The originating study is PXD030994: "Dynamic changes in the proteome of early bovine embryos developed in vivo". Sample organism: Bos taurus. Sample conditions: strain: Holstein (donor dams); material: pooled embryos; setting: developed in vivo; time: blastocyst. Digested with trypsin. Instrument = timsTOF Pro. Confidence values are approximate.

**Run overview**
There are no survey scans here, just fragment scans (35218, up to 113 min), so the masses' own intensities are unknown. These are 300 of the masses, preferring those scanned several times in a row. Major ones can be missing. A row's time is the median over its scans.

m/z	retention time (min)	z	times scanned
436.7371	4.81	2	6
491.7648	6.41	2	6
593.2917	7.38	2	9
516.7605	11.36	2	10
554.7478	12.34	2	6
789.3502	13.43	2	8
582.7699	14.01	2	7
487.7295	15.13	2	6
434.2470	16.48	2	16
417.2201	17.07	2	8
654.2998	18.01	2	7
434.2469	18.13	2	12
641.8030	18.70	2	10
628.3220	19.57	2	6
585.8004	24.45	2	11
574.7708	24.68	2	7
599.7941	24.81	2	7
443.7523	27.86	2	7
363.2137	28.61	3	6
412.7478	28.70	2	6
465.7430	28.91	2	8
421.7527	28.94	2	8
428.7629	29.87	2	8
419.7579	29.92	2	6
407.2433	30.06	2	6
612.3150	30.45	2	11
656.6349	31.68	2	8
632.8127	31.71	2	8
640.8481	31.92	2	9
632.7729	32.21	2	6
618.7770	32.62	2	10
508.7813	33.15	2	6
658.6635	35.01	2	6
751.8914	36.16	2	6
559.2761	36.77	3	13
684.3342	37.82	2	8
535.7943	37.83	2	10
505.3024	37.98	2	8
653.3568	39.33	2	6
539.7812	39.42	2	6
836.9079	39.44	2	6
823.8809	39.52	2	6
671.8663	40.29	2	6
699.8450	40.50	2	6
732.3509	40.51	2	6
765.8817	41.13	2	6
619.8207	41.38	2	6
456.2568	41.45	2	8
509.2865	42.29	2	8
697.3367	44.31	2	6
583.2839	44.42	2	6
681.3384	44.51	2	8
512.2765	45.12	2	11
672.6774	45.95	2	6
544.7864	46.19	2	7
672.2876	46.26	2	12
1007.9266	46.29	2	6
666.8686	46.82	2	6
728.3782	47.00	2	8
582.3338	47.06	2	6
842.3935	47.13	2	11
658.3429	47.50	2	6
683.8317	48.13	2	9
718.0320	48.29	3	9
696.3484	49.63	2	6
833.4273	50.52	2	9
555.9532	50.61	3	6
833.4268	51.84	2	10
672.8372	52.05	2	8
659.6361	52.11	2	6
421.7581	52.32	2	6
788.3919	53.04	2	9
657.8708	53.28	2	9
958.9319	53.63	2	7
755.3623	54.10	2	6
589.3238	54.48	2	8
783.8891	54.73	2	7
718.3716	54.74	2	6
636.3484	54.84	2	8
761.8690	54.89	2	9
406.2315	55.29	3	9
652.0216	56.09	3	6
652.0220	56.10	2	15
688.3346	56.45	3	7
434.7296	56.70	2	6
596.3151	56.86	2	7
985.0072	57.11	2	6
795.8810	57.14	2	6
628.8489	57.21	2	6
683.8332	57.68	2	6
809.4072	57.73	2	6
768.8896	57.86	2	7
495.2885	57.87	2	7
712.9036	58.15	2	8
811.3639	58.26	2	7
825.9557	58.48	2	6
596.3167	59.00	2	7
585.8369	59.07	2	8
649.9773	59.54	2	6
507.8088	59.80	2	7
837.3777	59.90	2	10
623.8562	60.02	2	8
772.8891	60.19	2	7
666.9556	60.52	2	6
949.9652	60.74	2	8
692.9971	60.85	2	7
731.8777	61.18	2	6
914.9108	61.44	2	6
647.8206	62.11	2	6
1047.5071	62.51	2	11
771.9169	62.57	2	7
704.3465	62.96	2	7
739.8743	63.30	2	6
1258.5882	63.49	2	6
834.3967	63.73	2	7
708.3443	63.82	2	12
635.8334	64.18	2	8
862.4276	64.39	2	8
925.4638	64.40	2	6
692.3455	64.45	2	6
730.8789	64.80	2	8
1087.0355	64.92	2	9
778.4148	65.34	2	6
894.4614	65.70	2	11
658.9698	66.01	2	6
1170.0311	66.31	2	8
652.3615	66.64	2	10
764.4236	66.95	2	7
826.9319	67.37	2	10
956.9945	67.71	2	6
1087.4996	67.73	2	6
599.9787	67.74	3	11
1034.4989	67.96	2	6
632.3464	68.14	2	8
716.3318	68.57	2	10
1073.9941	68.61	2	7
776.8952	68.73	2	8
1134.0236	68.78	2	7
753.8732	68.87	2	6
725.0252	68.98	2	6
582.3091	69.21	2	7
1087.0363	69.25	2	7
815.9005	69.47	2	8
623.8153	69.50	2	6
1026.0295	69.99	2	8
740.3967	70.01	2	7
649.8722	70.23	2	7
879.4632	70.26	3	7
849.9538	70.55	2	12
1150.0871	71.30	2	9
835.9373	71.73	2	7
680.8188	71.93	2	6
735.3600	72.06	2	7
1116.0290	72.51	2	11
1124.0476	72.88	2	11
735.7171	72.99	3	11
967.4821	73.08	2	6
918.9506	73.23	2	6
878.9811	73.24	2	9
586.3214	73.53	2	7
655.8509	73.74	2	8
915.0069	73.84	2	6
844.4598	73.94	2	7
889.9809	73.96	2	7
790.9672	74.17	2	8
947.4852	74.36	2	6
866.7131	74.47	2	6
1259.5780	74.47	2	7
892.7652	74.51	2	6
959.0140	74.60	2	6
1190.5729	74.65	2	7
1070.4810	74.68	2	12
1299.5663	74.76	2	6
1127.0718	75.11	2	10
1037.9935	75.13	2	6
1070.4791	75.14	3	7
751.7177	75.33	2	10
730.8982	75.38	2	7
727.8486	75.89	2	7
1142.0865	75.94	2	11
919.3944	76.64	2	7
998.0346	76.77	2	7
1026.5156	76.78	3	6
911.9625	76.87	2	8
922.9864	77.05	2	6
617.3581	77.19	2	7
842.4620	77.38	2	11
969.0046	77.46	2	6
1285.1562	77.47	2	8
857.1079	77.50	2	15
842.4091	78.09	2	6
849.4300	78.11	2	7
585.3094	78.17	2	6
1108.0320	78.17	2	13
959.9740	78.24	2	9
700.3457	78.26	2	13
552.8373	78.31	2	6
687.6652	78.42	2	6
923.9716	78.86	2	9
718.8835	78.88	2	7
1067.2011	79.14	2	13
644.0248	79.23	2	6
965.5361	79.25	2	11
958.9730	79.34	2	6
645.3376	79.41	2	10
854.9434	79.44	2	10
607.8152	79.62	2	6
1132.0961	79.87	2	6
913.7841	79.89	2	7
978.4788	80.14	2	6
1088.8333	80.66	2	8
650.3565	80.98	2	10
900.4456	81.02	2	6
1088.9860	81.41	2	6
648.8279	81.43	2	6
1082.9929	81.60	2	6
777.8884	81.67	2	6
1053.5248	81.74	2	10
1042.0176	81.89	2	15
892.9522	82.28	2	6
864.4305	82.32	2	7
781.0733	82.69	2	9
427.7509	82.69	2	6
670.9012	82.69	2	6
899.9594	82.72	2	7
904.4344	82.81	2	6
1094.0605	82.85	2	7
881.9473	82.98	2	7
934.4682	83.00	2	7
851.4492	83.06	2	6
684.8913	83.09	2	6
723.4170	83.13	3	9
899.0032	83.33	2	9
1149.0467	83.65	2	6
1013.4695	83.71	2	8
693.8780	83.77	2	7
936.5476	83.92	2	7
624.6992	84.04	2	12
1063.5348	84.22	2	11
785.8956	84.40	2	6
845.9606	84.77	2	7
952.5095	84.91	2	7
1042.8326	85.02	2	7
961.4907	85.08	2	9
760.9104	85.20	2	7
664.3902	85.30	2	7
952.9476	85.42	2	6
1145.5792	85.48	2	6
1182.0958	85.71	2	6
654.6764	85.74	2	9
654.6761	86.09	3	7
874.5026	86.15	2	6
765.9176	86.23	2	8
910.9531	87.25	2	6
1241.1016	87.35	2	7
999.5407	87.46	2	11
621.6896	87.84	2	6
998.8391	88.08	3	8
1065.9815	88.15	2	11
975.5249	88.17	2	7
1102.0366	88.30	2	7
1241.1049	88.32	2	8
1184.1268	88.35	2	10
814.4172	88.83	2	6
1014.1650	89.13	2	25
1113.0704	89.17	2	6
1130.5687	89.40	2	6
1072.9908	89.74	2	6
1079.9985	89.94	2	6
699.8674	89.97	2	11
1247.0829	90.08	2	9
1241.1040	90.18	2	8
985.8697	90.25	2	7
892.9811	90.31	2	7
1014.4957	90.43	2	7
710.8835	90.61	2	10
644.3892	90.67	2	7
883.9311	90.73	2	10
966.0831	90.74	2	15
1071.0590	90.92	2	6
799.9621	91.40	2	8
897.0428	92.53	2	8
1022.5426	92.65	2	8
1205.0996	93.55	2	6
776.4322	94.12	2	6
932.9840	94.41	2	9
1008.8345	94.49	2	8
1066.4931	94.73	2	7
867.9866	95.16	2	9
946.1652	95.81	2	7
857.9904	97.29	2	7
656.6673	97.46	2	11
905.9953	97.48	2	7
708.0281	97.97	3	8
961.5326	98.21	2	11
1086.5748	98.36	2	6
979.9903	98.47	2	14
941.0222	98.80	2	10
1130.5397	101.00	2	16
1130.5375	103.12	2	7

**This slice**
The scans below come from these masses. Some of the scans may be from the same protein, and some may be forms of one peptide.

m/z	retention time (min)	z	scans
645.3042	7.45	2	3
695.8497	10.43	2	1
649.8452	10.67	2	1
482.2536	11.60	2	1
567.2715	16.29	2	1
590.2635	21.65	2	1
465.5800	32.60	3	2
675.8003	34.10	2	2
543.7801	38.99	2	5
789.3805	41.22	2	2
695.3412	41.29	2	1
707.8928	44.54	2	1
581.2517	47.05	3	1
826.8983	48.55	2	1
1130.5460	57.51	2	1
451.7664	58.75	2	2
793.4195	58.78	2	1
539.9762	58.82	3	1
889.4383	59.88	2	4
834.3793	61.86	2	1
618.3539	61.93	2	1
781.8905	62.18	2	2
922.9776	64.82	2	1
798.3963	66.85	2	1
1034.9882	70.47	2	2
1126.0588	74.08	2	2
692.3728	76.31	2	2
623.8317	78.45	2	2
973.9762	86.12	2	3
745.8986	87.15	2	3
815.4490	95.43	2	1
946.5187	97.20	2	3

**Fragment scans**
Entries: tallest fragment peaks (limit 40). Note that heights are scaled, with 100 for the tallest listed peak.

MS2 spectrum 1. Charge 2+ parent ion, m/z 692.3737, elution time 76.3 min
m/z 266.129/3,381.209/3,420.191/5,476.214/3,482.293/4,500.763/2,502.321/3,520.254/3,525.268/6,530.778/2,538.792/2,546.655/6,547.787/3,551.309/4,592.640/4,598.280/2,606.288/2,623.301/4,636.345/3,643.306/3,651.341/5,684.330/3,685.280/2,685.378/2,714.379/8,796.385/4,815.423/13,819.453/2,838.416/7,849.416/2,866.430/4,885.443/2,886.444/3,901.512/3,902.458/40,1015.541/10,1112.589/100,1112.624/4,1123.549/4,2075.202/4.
Annotation: y10 1112.59 | y8 902.46 | y7 815.42 | y9 1015.54 | y6 714.38 | y5 551.31 | b5 482.29 | y10-H2O++ 547.79 | y8-NH3 885.44
First choice: TGLPLSTYFSAVK - confident, 99%
From: Glycerol kinase (GK, Q0IID9)

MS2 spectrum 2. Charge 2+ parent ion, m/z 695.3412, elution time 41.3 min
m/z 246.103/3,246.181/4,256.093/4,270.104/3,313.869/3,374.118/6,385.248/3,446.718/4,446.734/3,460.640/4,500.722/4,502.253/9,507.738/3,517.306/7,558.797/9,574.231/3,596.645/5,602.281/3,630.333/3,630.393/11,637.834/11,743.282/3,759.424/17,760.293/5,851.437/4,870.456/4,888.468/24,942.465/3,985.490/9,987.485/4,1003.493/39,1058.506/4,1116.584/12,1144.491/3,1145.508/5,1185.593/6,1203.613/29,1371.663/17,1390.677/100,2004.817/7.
Annotation: y8 1003.49 | y10 1203.61 | y7 888.47 | y6 759.42 | y9 1116.58 | y11++ 637.83 | y5 630.39 | y8-H2O 985.49 | y9++ 558.80 | y8++ 502.25 | y4 517.31 | y10-H2O 1185.59 | int(DEE) 374.12 | b7 760.29 | b3-H2O 256.09 | y2 246.18 | y7-H2O 870.46 | b10 1144.49 | y3-NH3 385.25 | a3 246.10
First choice: DASLDEELDRVK - confident, 99%
From: Stomatin-like protein 2, mitochondrial (STOML2, Q32LL2)

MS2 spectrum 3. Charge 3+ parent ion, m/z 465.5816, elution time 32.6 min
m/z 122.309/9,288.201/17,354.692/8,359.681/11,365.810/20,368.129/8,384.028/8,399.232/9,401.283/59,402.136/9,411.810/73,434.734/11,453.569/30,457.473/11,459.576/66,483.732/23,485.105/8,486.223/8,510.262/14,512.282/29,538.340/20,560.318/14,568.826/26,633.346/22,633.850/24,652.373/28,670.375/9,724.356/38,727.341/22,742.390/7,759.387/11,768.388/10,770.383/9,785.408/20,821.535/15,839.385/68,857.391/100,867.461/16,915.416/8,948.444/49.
Annotation: b7 857.39 | b7-H2O 839.39 | p-H2O+++ 459.58 | y3 401.28 | b6-H2O 724.36 | y8++ 512.28 | y9++ 568.83 | y10++ isotope 633.85 | y10++ 633.35 | y4 538.34 | y2 288.20 | y7 867.46 | b4-H2O 510.26 | y9-NH3++ 560.32 | y6 768.39 | int(EIR) 399.23 | int(RVDD) 486.22
First choice: EEIRVDDHIIR - confident, 99%
From: Semaphorin 3A (SEMA3A, A0A3Q1MQE8)

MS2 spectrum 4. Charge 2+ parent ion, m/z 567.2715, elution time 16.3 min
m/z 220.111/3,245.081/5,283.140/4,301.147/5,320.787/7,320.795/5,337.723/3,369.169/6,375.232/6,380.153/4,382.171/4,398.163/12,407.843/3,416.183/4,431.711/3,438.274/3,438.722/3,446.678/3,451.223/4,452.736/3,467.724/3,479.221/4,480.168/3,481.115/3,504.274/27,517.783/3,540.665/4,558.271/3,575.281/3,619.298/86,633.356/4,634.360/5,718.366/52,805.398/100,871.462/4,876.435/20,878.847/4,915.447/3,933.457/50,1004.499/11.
Annotation: y7 805.40 | y5 619.30 | y6 718.37 | y9 933.46 | y4 504.27 | y8 876.44 | b5-H2O 398.16 | y10 1004.50 | y3 375.23 | y5-H2O++ 301.15 | y9-H2O 915.45 | p-H2O++ 558.27 | y8++ 438.72
First choice: EAGASVDEVTR - confident, 99%
From: Methionine aminopeptidase 2 (METAP2, Q3ZC89)

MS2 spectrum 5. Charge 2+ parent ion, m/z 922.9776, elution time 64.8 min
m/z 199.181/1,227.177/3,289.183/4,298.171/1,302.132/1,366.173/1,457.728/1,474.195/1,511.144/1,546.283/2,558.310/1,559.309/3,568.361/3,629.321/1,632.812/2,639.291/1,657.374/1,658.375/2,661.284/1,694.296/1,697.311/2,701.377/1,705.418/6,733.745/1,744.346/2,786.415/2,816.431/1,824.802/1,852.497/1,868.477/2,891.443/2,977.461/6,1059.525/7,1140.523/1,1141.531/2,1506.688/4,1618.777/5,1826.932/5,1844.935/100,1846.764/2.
Annotation: p 1844.94 | b6 705.42 | y9 977.46 | y14 1618.78 | y3 289.18 | b5 568.36 | b2 227.18 | b7 868.48 | y13-H2O++ 744.35 | y10 1140.52 | y11++ 639.29 | a2 199.18
First choice: LIILDHYSQASEWAAK - probable, 90%
From: Glucosamine-6-phosphate deaminase 1 (GNPDA1, A4FV08)

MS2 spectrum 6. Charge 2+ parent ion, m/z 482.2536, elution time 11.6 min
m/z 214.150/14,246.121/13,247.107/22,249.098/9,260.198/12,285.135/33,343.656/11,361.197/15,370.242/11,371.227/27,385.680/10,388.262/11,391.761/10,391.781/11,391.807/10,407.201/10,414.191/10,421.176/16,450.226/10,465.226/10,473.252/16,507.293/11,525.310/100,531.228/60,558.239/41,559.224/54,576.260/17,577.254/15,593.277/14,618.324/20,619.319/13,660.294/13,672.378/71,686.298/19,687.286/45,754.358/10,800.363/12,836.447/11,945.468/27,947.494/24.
Annotation: y4 525.31 | y5 672.38 | b4-NH3 559.22 | b5-NH3 687.29 | b4-H2O 558.24 | int(FH) 285.14 | y3-NH3 371.23 | b5-H2O 686.30 | b4 576.26 | p-H2O++ 473.25 | y2 260.20 | b6-NH3 800.36 | y3 388.26 | b5-H2O++ 343.66
First choice: QYFHQLK - confident, 98%
From: Leucine-rich PPR motif-containing protein, mitochondrial (LRPPRC, A0AAA9SR44)

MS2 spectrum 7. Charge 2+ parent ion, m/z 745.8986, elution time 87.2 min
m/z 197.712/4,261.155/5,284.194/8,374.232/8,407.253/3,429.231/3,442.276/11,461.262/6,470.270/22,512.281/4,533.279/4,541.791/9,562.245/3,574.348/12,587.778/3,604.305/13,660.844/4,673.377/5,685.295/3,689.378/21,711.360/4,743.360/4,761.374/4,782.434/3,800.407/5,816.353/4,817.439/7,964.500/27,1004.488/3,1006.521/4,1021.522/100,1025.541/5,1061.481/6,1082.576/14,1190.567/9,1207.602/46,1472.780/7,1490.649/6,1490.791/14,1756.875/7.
Annotation: y9 1021.52 | y10 1207.60 | y8 964.50 | b4 470.27 | y6 689.38 | p 1490.79 | y10++ 604.31 | y5 574.35 | a4 442.28 | y10-NH3 1190.57 | y3 374.23 | b3 284.19 | y7 817.44 | y4 461.26 | y2 261.16 | y7-NH3 800.41 | y11++ 660.84 | y9-NH3 1004.49 | int(DLSL) 429.23
First choice: GLLWGFQDLSLNK - confident, 99%
From: Lysophospholipid acyltransferase 5 (LPCAT3, Q3SZL3)

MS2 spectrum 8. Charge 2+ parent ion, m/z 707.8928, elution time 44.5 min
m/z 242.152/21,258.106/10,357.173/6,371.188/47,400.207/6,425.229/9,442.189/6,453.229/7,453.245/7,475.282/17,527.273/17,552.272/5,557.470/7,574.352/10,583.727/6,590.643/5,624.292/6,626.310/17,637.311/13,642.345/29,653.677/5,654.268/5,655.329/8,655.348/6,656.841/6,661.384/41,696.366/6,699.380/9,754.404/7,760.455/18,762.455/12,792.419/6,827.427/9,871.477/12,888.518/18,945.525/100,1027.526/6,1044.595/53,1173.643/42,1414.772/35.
Annotation: y9 945.53 | y10 1044.60 | b3 371.19 | y11 1173.64 | y6 661.38 | p 1414.77 | y12-H2O++ 642.35 | b2 242.15 | y8 888.52 | y7 760.46 | b5 527.27 | y4 475.28 | y8-NH3 871.48 | int(QE) 258.11 | y5 574.35 | p-NH3++ 699.38 | b4-NH3 453.23 | b7 754.40 | b10 1027.53 | int(QEV) 357.17 | b6 655.35
First choice: LQEVGQVSVSLQK - confident, 99%
From: Integrin alpha-V (ITGAV, P80746)

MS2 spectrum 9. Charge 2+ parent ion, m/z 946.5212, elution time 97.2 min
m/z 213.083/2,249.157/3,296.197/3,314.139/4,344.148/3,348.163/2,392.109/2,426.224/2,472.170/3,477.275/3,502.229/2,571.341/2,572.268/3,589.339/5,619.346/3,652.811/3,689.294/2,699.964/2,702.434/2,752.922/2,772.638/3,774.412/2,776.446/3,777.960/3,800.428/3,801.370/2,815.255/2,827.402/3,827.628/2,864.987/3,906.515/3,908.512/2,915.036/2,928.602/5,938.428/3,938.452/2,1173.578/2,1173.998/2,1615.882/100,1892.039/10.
Annotation: y14 1615.88 | p 1892.04 | y8 928.60 | a2 249.16 | y15++ 864.99 | b5-H2O 572.27 | b10-NH3 1173.58 | y6 702.43 | y5-H2O 571.34
First choice: YIPDTM(ox)NLILLLVTEK - probable, 90%
From: Leucine-rich PPR motif-containing protein, mitochondrial (LRPPRC, A0AAA9SR44)

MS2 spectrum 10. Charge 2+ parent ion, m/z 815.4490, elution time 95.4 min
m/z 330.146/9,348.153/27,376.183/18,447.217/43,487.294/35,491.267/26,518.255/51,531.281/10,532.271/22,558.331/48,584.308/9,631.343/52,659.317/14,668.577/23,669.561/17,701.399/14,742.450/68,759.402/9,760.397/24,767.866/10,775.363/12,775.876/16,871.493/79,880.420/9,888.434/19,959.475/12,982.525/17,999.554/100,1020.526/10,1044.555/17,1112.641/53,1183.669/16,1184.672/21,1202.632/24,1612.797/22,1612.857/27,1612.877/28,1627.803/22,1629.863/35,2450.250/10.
Annotation: y9 999.55 | y8 871.49 | y7 742.45 | y10 1112.64 | b6 631.34 | b5 518.26 | y5 558.33 | b4 447.22 | y4 487.29 | int(EFA) 348.15 | y9-H2O++ 491.27 | y11 isotope 1184.67 | b8 888.43 | b3 376.18 | y9-NH3 982.53 | y11 1183.67 | y13++ 701.40 | b9 959.48 | b7 759.40
First choice: VEFAALQEALAQALR - confident, 99%
From: Nuclear mitotic apparatus protein 1 (NUMA1, A0ABI0P0E9)

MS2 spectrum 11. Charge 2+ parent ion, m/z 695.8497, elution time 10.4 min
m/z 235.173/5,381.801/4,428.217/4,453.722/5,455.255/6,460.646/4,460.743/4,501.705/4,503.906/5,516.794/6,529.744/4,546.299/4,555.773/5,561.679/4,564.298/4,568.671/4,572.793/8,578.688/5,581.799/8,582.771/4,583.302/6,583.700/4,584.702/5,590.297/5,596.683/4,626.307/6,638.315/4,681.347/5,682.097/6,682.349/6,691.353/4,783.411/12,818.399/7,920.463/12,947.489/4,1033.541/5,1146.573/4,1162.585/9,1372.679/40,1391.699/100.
Annotation: y7 783.41 | y8 920.46 | y10 1162.59 | y10++ 581.80 | y10-H2O++ 572.79 | y6 682.35 | b5-H2O 590.30 | y9 1033.54 | b6-H2O 691.35 | y4-H2O 428.22 | y8++ 460.74
First choice: VEELHTHVEAAR - probable, 90%
From: Nuclear mitotic apparatus protein 1 (NUMA1, A0ABI0P0E9)

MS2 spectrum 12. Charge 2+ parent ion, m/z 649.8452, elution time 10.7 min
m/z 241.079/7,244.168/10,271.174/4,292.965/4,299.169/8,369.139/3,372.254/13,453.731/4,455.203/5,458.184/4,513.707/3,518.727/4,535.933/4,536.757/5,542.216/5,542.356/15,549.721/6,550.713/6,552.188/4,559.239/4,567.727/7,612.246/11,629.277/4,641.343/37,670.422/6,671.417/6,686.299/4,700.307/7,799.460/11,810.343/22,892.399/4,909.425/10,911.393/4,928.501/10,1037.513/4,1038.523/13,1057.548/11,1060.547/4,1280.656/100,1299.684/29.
Annotation: p-NH3++ 641.34 | b7-H2O 810.34 | y5 542.36 | b9-NH3 1038.52 | y3 372.25 | y9 1057.55 | b5-NH3 612.25 | y7 799.46 | y2 244.17 | b8-H2O 909.43 | y8 928.50 | int(QAV) 299.17 | y6 670.42 | b5 629.28 | b9-H2O 1037.51 | int(EEQA) 458.18
First choice: QLEEEQAVKPK - confident, 99%
From: G2/mitotic-specific cyclin-B1 (CCNB1, Q1LZG6)

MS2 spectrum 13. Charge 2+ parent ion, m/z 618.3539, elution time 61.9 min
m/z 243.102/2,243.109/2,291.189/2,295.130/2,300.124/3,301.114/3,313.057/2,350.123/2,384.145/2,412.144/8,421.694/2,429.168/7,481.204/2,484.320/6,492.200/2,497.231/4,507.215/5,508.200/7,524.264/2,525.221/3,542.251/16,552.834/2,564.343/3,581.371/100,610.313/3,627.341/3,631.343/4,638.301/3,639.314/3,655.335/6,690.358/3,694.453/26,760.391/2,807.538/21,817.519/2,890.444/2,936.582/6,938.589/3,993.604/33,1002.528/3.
Annotation: y5 581.37 | y9 993.60 | y6 694.45 | y7 807.54 | b5 542.25 | b4-NH3 412.14 | b4 429.17 | y4 484.32 | b6 655.34 | y8 936.58 | y5-NH3 564.34 | a6 627.34 | b5-NH3 525.22 | b3 300.12 | b6-NH3 638.30 | y5++ 291.19 | b2 243.11
First choice: NQGELIPPVLR - confident, 99%
From: Rho GTPase activating protein 8 (ARHGAP8, A0AAA9TH67)

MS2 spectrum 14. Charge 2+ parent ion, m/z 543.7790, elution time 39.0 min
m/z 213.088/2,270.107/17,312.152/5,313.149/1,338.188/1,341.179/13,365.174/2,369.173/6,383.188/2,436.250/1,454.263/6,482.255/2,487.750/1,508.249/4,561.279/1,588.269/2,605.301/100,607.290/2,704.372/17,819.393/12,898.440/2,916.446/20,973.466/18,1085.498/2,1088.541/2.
Annotation: y5 605.30 | y6 704.37 | a5 454.26 | y4 508.25 | y5-NH3 588.27 | b5 482.26 | b4 383.19
First choice: VEGPVPEGFR - probable, 90%
From: TATA-box binding protein associated factor, RNA polymerase I subunit C (TAF1C, A0AAA9RTB5)

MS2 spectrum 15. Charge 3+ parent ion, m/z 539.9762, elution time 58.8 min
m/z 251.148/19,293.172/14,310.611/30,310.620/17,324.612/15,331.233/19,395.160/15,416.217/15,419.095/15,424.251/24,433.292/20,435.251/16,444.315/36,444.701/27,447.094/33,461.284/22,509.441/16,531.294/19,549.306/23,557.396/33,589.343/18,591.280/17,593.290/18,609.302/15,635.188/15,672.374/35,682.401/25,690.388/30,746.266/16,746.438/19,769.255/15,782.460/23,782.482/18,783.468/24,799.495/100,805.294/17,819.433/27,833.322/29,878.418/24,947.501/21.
Annotation: y7 799.50 | y4 444.32 | b7-H2O 672.37 | y5 557.40 | b7 690.39 | b8 819.43 | b4 461.28 | b9 947.50 | a4 433.29 | y3 331.23 | b6 589.34 | y7-NH3 782.48
First choice: LPHLAGTEQNLLLAK - confident, 99%
From: N-acetylated-alpha-linked acidic dipeptidase 2 (NAALAD2, A0AAA9TAD7)

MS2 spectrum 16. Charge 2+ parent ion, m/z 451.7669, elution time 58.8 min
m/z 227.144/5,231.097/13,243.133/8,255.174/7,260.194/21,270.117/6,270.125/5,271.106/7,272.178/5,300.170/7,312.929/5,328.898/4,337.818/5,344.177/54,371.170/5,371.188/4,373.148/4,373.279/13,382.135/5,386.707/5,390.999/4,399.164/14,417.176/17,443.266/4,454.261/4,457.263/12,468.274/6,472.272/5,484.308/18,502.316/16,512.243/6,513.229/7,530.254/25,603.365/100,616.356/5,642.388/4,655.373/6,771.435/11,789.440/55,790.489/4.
Annotation: y5 603.37 | y6 789.44 | int(TEI) 344.18 | b4 530.25 | y2 260.19 | y4-H2O 484.31 | y4 502.32 | y3 373.28 | int(TE) 231.10 | int(TEIL) 457.26 | y6-H2O 771.44 | int(EI) 243.13 | b2 300.17 | b4-H2O 512.24 | a2 272.18 | y6-NH3++ 386.71
First choice: LWTEILK - confident, 99%
From: E3 ubiquitin-protein ligase UHRF1 (UHRF1, A7E320)

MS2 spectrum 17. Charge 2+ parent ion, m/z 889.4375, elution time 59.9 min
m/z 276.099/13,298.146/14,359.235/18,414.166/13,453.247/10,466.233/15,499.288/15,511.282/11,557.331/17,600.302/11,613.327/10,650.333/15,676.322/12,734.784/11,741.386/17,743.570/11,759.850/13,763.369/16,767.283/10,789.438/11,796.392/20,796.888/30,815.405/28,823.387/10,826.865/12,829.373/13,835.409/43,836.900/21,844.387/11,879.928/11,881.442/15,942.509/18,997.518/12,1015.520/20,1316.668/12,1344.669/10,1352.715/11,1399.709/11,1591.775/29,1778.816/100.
Annotation: b14++ isotope 796.89 | b14 1591.78 | b7 815.41 | b14++ 796.39 | b9 1015.52 | b5 557.33 | y7 763.37 | b12-NH3++ 650.33 | b9-H2O 997.52 | b12 1316.67 | y6 676.32 | y5-CH4SO 511.28
First choice: KLSEVEESISTLM(ox)QPA - probable, 90%
From: COMM domain-containing protein 1 (COMMD1, Q2M2T5)

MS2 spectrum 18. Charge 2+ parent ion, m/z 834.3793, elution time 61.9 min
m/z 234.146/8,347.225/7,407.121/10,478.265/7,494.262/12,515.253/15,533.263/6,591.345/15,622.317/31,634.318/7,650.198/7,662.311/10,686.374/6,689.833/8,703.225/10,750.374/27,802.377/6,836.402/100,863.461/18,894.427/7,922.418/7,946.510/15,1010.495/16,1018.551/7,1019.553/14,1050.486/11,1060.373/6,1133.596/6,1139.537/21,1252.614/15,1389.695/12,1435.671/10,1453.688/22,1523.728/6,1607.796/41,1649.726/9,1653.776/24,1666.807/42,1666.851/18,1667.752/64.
Annotation: p 1667.75 | y11-H2O++ 622.32 | y5 591.35 | b4 407.12 | b7-H2O 703.23 | y9 1018.55 | b6 650.20 | y4 478.27 | b10-NH3 1060.37 | y13 1523.73 | p-CH4SO++ 802.38
First choice: SGDM(ox)ENAENILTVMK - probable, 90%
From: Leucine-rich PPR motif-containing protein, mitochondrial (LRPPRC, A0AAA9SR44)

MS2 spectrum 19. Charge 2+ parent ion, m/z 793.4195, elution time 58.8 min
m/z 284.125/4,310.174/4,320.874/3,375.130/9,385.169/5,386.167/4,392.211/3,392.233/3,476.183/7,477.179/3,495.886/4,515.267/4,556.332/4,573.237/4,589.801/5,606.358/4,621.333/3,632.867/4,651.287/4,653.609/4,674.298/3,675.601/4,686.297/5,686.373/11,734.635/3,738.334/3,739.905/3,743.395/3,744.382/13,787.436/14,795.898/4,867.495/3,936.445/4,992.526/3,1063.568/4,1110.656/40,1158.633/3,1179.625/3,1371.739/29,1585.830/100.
Annotation: p 1585.83 | y9 1110.66 | y11 1371.74 | y6 787.44 | y11++ 686.37 | b3 375.13 | b4 476.18 | y2 310.17 | b5 573.24 | y10++ 606.36 | b8 936.45 | y3-NH3 392.21
First choice: VDC(cam)TPLLHQLVYK - confident, 99%
From: N-acetylated-alpha-linked acidic dipeptidase 2 (NAALAD2, A0AAA9TAD7)

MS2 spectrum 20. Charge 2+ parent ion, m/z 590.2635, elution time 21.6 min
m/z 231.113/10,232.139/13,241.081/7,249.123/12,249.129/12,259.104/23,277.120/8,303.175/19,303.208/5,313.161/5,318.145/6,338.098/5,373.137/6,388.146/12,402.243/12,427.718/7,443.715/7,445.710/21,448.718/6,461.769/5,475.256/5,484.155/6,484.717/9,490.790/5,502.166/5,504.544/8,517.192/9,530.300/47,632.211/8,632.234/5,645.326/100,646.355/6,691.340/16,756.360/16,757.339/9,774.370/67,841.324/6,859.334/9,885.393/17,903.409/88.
Annotation: y6 645.33 | y8 903.41 | y7 774.37 | y5 530.30 | b2-H2O 259.10 | y3 303.18 | y8-H2O 885.39 | y7-H2O 756.36 | y2 232.14 | a2 249.12 | b3-H2O 388.15 | y4 402.24 | y7-NH3 757.34 | b7-H2O 859.33 | b4-H2O 517.19 | b5-H2O 632.21 | b2 277.12
First choice: EFEEDQVAGR - confident, 99%
From: U3 small nucleolar RNA-interacting protein 2 (RRP9, A0A3Q1NCN2)

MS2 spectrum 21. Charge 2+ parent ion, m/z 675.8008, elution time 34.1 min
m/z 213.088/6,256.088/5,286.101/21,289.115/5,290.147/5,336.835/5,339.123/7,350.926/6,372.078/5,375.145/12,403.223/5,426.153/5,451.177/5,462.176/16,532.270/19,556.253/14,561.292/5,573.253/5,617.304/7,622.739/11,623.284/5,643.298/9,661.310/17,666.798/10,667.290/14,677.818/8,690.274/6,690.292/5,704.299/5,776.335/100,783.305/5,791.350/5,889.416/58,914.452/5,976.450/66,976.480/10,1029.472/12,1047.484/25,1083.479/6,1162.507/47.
Annotation: y6 776.34 | y8 976.45 | y7 889.42 | y10 1162.51 | y9 1047.48 | b3-H2O 286.10 | y4 532.27 | y5 661.31 | b5 462.18 | p-NH3++ 667.29 | y9-H2O 1029.47 | b4 375.15 | p-H2O++ 666.80 | y5-H2O 643.30 | y3 403.22 | y2 290.15 | y11-H2O++ 623.28 | b7 690.29 | y10-NH3++ 573.25
First choice: STDASLDEELDR - confident, 99%
From: Stomatin-like protein 2, mitochondrial (STOML2, Q32LL2)

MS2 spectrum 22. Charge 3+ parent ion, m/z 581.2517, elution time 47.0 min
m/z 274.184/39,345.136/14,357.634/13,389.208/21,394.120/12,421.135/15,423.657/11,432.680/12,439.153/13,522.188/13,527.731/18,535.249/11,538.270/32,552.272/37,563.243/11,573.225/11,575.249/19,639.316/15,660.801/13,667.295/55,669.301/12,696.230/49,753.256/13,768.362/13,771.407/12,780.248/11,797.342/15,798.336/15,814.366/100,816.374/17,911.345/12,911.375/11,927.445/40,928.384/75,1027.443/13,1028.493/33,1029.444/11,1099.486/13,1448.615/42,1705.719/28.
Annotation: y6 814.37 | b8 928.38 | y5 667.30 | b6-H2O 696.23 | y12-H2O 1448.62 | y7 927.45 | y2 274.18 | y4 552.27 | y8 1028.49 | y3 389.21 | p-H2O+++ 575.25 | y6-NH3 797.34 | y13-H2O++ 798.34 | int(EDGH) 439.15 | int(DYD) 394.12 | y11++ 669.30 | b8-NH3 911.35 | y4-NH3 535.25
First choice: QM(ox)EDGHTLFDYDVR - confident, 99%
From: E3 ubiquitin-protein ligase UHRF1 (UHRF1, A7E320)

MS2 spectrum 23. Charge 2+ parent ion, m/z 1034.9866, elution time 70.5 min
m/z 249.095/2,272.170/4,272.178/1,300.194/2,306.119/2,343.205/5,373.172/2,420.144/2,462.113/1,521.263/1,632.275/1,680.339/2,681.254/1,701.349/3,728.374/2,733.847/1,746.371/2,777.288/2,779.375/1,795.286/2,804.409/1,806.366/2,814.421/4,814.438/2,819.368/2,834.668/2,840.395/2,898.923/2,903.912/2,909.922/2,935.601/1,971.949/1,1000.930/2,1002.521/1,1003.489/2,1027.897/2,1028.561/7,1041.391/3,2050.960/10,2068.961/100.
Annotation: p 2068.96 | y10 1028.56 | y3 343.21 | y2 272.17 | y7 701.35 | b11 1041.39 | y8 814.44 | b2 249.10 | b5 420.14 | b9-CH4SO 777.29 | b8 681.25
First choice: M(ox)TGGGFGGC(cam)TVTLLEASAAPR - probable, 90%
From: Galactokinase (GALK1, A6H768)

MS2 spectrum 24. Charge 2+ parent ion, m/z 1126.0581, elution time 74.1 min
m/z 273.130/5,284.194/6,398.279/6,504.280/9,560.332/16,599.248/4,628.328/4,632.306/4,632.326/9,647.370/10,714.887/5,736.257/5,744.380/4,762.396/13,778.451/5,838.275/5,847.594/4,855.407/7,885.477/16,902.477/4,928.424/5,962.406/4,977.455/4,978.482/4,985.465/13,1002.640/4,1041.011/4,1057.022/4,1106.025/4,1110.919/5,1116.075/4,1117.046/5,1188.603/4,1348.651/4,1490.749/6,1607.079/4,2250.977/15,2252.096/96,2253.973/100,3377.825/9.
Annotation: y8 885.48 | b7 762.40 | b6 647.37 | y4 504.28 | b3 284.19 | p-H2O++ 1117.05 | b7-H2O 744.38 | y11-H2O 1188.60 | y19++ 1041.01
First choice: GIILYSDPADYSAPGVQPYPK - probable, 90%
From: N-acetylated-alpha-linked acidic dipeptidase 2 (NAALAD2, A0AAA9TAD7)

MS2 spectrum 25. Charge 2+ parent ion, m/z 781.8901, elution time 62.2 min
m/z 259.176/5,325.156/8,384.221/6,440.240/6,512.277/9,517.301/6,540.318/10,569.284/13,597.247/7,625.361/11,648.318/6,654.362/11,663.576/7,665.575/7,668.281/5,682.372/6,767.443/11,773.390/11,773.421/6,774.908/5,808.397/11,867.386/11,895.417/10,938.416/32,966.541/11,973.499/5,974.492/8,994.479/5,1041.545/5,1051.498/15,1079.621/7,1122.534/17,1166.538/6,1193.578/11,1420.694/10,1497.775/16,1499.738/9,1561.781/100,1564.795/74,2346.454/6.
Annotation: p-NH3++ 773.39 | y7 767.44 | y6 654.36 | y9 966.54 | y10++ 540.32 | y10 1079.62 | b5 597.25 | y5 517.30 | y7++ 384.22 | b6 668.28
First choice: (pyro)-QQDELAQLHASLAR - probable, 90%
From: Nuclear mitotic apparatus protein 1 (NUMA1, A0ABI0P0E9)
Probably co-isolated: AAVQAALADDFDTVR [z=2] - b6 512.28 | b7 625.36 | y8 938.42 | y9 1051.50 | y10 1122.53 | y13 1420.69

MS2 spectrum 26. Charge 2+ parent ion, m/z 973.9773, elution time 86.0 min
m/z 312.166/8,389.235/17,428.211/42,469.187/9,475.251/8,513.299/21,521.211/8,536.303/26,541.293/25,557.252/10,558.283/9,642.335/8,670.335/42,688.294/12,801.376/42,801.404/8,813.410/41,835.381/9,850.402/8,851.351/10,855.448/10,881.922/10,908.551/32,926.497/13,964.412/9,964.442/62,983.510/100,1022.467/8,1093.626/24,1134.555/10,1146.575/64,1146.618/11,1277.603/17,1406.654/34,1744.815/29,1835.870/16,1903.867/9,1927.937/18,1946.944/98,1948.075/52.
Annotation: y8 983.51 | p 1946.94 | y9 1146.58 | b8 964.44 | b7 801.38 | b6 670.34 | b4 428.21 | y6 813.41 | y11 1406.65 | y14-H2O 1744.82 | y4 536.30 | b5 541.29 | a5 513.30 | y10 1277.60 | y3 389.24 | y7 926.50 | y14++ 881.92
First choice: IAQDLEMYGINYFEIK - confident, 99%
From: Ezrin (EZR, P31976)

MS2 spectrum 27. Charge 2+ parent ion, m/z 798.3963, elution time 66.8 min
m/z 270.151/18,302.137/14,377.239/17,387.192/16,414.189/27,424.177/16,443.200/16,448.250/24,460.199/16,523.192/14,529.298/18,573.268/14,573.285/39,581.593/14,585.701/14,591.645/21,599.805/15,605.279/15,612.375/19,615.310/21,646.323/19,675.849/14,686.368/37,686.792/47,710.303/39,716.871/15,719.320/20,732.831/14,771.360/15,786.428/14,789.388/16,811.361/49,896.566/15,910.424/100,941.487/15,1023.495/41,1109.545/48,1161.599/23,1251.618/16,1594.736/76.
Annotation: y8 910.42 | y7 811.36 | b6 573.29 | y6 710.30 | b7 686.37 | y4 448.25 | b5 460.20 | y11 1251.62 | p-H2O++ 789.39 | y12++ 675.85
First choice: TGSVDIIVTDM(ox)PFGK - confident, 99%
From: tRNA (guanine(6)-N(2))-methyltransferase THUMP3 (THUMPD3, Q2T9W2)

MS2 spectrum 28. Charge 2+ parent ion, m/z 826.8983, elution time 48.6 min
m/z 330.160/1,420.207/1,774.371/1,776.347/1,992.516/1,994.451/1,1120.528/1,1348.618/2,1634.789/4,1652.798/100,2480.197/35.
Annotation: b12 1348.62 | b6 776.35 | b10 1120.53 | y4 420.21
First choice: EFDRLDSSAVLDTGK - probable, 90%
From: Leucine-rich PPR motif-containing protein, mitochondrial (LRPPRC, A0AAA9SR44)

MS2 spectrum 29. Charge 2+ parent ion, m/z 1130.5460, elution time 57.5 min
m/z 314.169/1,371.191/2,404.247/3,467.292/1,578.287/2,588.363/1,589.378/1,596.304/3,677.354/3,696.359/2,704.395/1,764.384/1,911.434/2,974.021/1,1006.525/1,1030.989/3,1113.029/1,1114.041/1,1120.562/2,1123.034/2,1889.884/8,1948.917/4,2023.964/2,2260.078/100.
Annotation: p 2260.08 | y19 1889.88 | b7 596.30 | b8-H2O 677.35 | y4 404.25 | b7-H2O 578.29 | b4 371.19 | b10 911.43 | y6 588.36 | b3 314.17 | b9-H2O 764.38
First choice: EALGPAGVSETENSSQDALGLSK - probable, 90%
From: PTPRF interacting protein alpha 1 (PPFIA1, F1MD37)

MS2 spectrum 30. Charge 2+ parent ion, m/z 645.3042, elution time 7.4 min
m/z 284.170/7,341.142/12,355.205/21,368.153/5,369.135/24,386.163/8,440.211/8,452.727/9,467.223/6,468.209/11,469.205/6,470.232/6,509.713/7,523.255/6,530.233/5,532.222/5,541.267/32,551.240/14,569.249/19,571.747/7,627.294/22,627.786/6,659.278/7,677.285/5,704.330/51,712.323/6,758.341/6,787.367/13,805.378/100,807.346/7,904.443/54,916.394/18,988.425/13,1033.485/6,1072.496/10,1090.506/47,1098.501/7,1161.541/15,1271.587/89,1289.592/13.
Annotation: y7 805.38 | y8 904.44 | y6 704.33 | y10 1090.51 | y5 541.27 | b4-NH3 369.14 | y3 355.21 | b6-NH3 569.25 | y11 1161.54 | p 1289.59 | b10-H2O 988.43 | y7-H2O 787.37 | b5-NH3 468.21 | y10-H2O 1072.50 | y8++ 452.73 | b4 386.16 | y2 284.17 | y5-H2O 523.26 | y4 470.23 | y9 1033.49 | b5-H2O 467.22 | b4-H2O 368.15
First choice: QAGEVTYADAHK - confident, 99%
From: Serine/arginine-rich splicing factor 6 (SRSF6, Q3B7L6)

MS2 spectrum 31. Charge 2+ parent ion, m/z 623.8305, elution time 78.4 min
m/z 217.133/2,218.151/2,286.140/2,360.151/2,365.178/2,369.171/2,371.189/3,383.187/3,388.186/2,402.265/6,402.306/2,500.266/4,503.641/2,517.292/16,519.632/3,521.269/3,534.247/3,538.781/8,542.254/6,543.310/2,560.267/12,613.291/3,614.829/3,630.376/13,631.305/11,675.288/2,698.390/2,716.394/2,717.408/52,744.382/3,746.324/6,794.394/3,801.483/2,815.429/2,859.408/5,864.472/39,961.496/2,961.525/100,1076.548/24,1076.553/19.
Annotation: y9 961.53 | y7 717.41 | y8 864.47 | y10 1076.55 | y5 517.29 | y6 630.38 | int(PFSLD) 560.27 | int(PFSLDA) 631.31 | y10++ 538.78 | y4 402.27 | y5-NH3 500.27 | int(DALA) 371.19 | b4 383.19 | p-H2O++ 614.83 | int(DPF) 360.15 | b3 286.14 | b4-H2O 365.18
First choice: GIDPFSLDALAK - confident, 99%
From: T-complex protein 1 subunit zeta (CCT6A, Q3MHL7) (or a close relative)

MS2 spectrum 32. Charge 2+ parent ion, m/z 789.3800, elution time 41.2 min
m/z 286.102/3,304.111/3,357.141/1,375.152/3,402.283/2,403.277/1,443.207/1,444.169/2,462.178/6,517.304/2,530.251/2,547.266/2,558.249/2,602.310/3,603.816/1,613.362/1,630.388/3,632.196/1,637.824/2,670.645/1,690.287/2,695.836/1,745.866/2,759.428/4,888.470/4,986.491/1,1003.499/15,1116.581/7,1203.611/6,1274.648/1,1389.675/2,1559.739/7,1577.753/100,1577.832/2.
Relative to scan 2, the neutral mass is about 188.08 Da heavier. Shared peaks include scan 2's y4, y5, y6, y7, y8, y9, y10 and y11++.
Annotation: p 1577.75 | y8 1003.50 | y9 1116.58 | y10 1203.61 | b5 462.18 | y6 759.43 | y7 888.47 | b4 375.15 | y5 630.39 | b3 304.11 | y10++ 602.31 | b3-H2O 286.10 | y11++ 637.82 | b7 690.29 | y3 402.28 | b5-H2O 444.17 | y12 1389.68 | y4 517.30 | y13++ 745.87 | b4-H2O 357.14 | y11 1274.65 | y5-NH3 613.36
First choice: STDASLDEELDRVK - confident, 99%
From: Stomatin-like protein 2, mitochondrial (STOML2, Q32LL2)

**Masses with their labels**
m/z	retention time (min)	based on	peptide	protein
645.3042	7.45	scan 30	QAGEVTYADAHK	SRSF6
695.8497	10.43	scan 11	VEELHTHVEAAR	NUMA1
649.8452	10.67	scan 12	QLEEEQAVKPK	CCNB1
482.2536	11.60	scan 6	QYFHQLK	LRPPRC
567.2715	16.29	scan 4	EAGASVDEVTR	METAP2
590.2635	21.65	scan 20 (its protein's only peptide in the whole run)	EFEEDQVAGR	RRP9 (rests on one peptide)
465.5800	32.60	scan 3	EEIRVDDHIIR	SEMA3A
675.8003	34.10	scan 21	STDASLDEELDR	STOML2
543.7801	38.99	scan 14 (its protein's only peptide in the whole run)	VEGPVPEGFR	TAF1C (rests on one peptide)
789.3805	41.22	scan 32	STDASLDEELDRVK	STOML2
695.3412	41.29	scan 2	DASLDEELDRVK	STOML2
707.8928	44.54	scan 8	LQEVGQVSVSLQK	ITGAV
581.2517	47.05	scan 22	QM(ox)EDGHTLFDYDVR	UHRF1
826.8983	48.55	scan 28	EFDRLDSSAVLDTGK	LRPPRC
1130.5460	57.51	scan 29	EALGPAGVSETENSSQDALGLSK	PPFIA1
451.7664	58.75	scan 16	LWTEILK	UHRF1
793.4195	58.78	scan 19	VDC(cam)TPLLHQLVYK	NAALAD2
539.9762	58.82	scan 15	LPHLAGTEQNLLLAK	NAALAD2
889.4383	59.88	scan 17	KLSEVEESISTLM(ox)QPA	COMMD1
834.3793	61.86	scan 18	SGDM(ox)ENAENILTVMK	LRPPRC
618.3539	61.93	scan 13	NQGELIPPVLR	ARHGAP8
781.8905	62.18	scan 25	(pyro)-QQDELAQLHASLAR	NUMA1
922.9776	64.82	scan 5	LIILDHYSQASEWAAK	GNPDA1
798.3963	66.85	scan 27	TGSVDIIVTDM(ox)PFGK	THUMPD3
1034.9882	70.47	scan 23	M(ox)TGGGFGGC(cam)TVTLLEASAAPR	GALK1
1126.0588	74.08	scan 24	GIILYSDPADYSAPGVQPYPK	NAALAD2
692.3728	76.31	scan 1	TGLPLSTYFSAVK	GK
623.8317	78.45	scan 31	GIDPFSLDALAK	CCT6A (or a close relative)
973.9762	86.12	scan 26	IAQDLEMYGINYFEIK	EZR
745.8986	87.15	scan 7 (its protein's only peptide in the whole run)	GLLWGFQDLSLNK	LPCAT3 (rests on one peptide)
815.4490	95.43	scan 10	VEFAALQEALAQALR	NUMA1
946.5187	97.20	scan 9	YIPDTM(ox)NLILLLVTEK	LRPPRC

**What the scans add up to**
- Scans 2, 21 and 32: 3 peptides of Stomatin-like protein 2, mitochondrial (STOML2, Q32LL2). These scans cover residues 341-354 of its 356 residues.
- Scans 6, 9, 18 and 28: 4 peptides of Leucine-rich PPR motif-containing protein, mitochondrial (LRPPRC, A0AAA9SR44). These scans cover residues 246-260, 335-350, 617-623 and 747-761 of its 1404 residues.
- Scans 10, 11 and 25: 3 peptides of Nuclear mitotic apparatus protein 1 (NUMA1, A0ABI0P0E9). These scans cover residues 651-662, 869-882 and 1042-1056 of its 2114 residues.
- Scans 15, 19 and 24: 3 peptides of N-acetylated-alpha-linked acidic dipeptidase 2 (NAALAD2, A0AAA9TAD7). These scans cover residues 70-84, 214-234 and 454-466 of its 740 residues.
- Scans 16 and 22: 2 peptides of E3 ubiquitin-protein ligase UHRF1 (UHRF1, A7E320). These scans cover residues 51-64 and 693-699 of its 786 residues.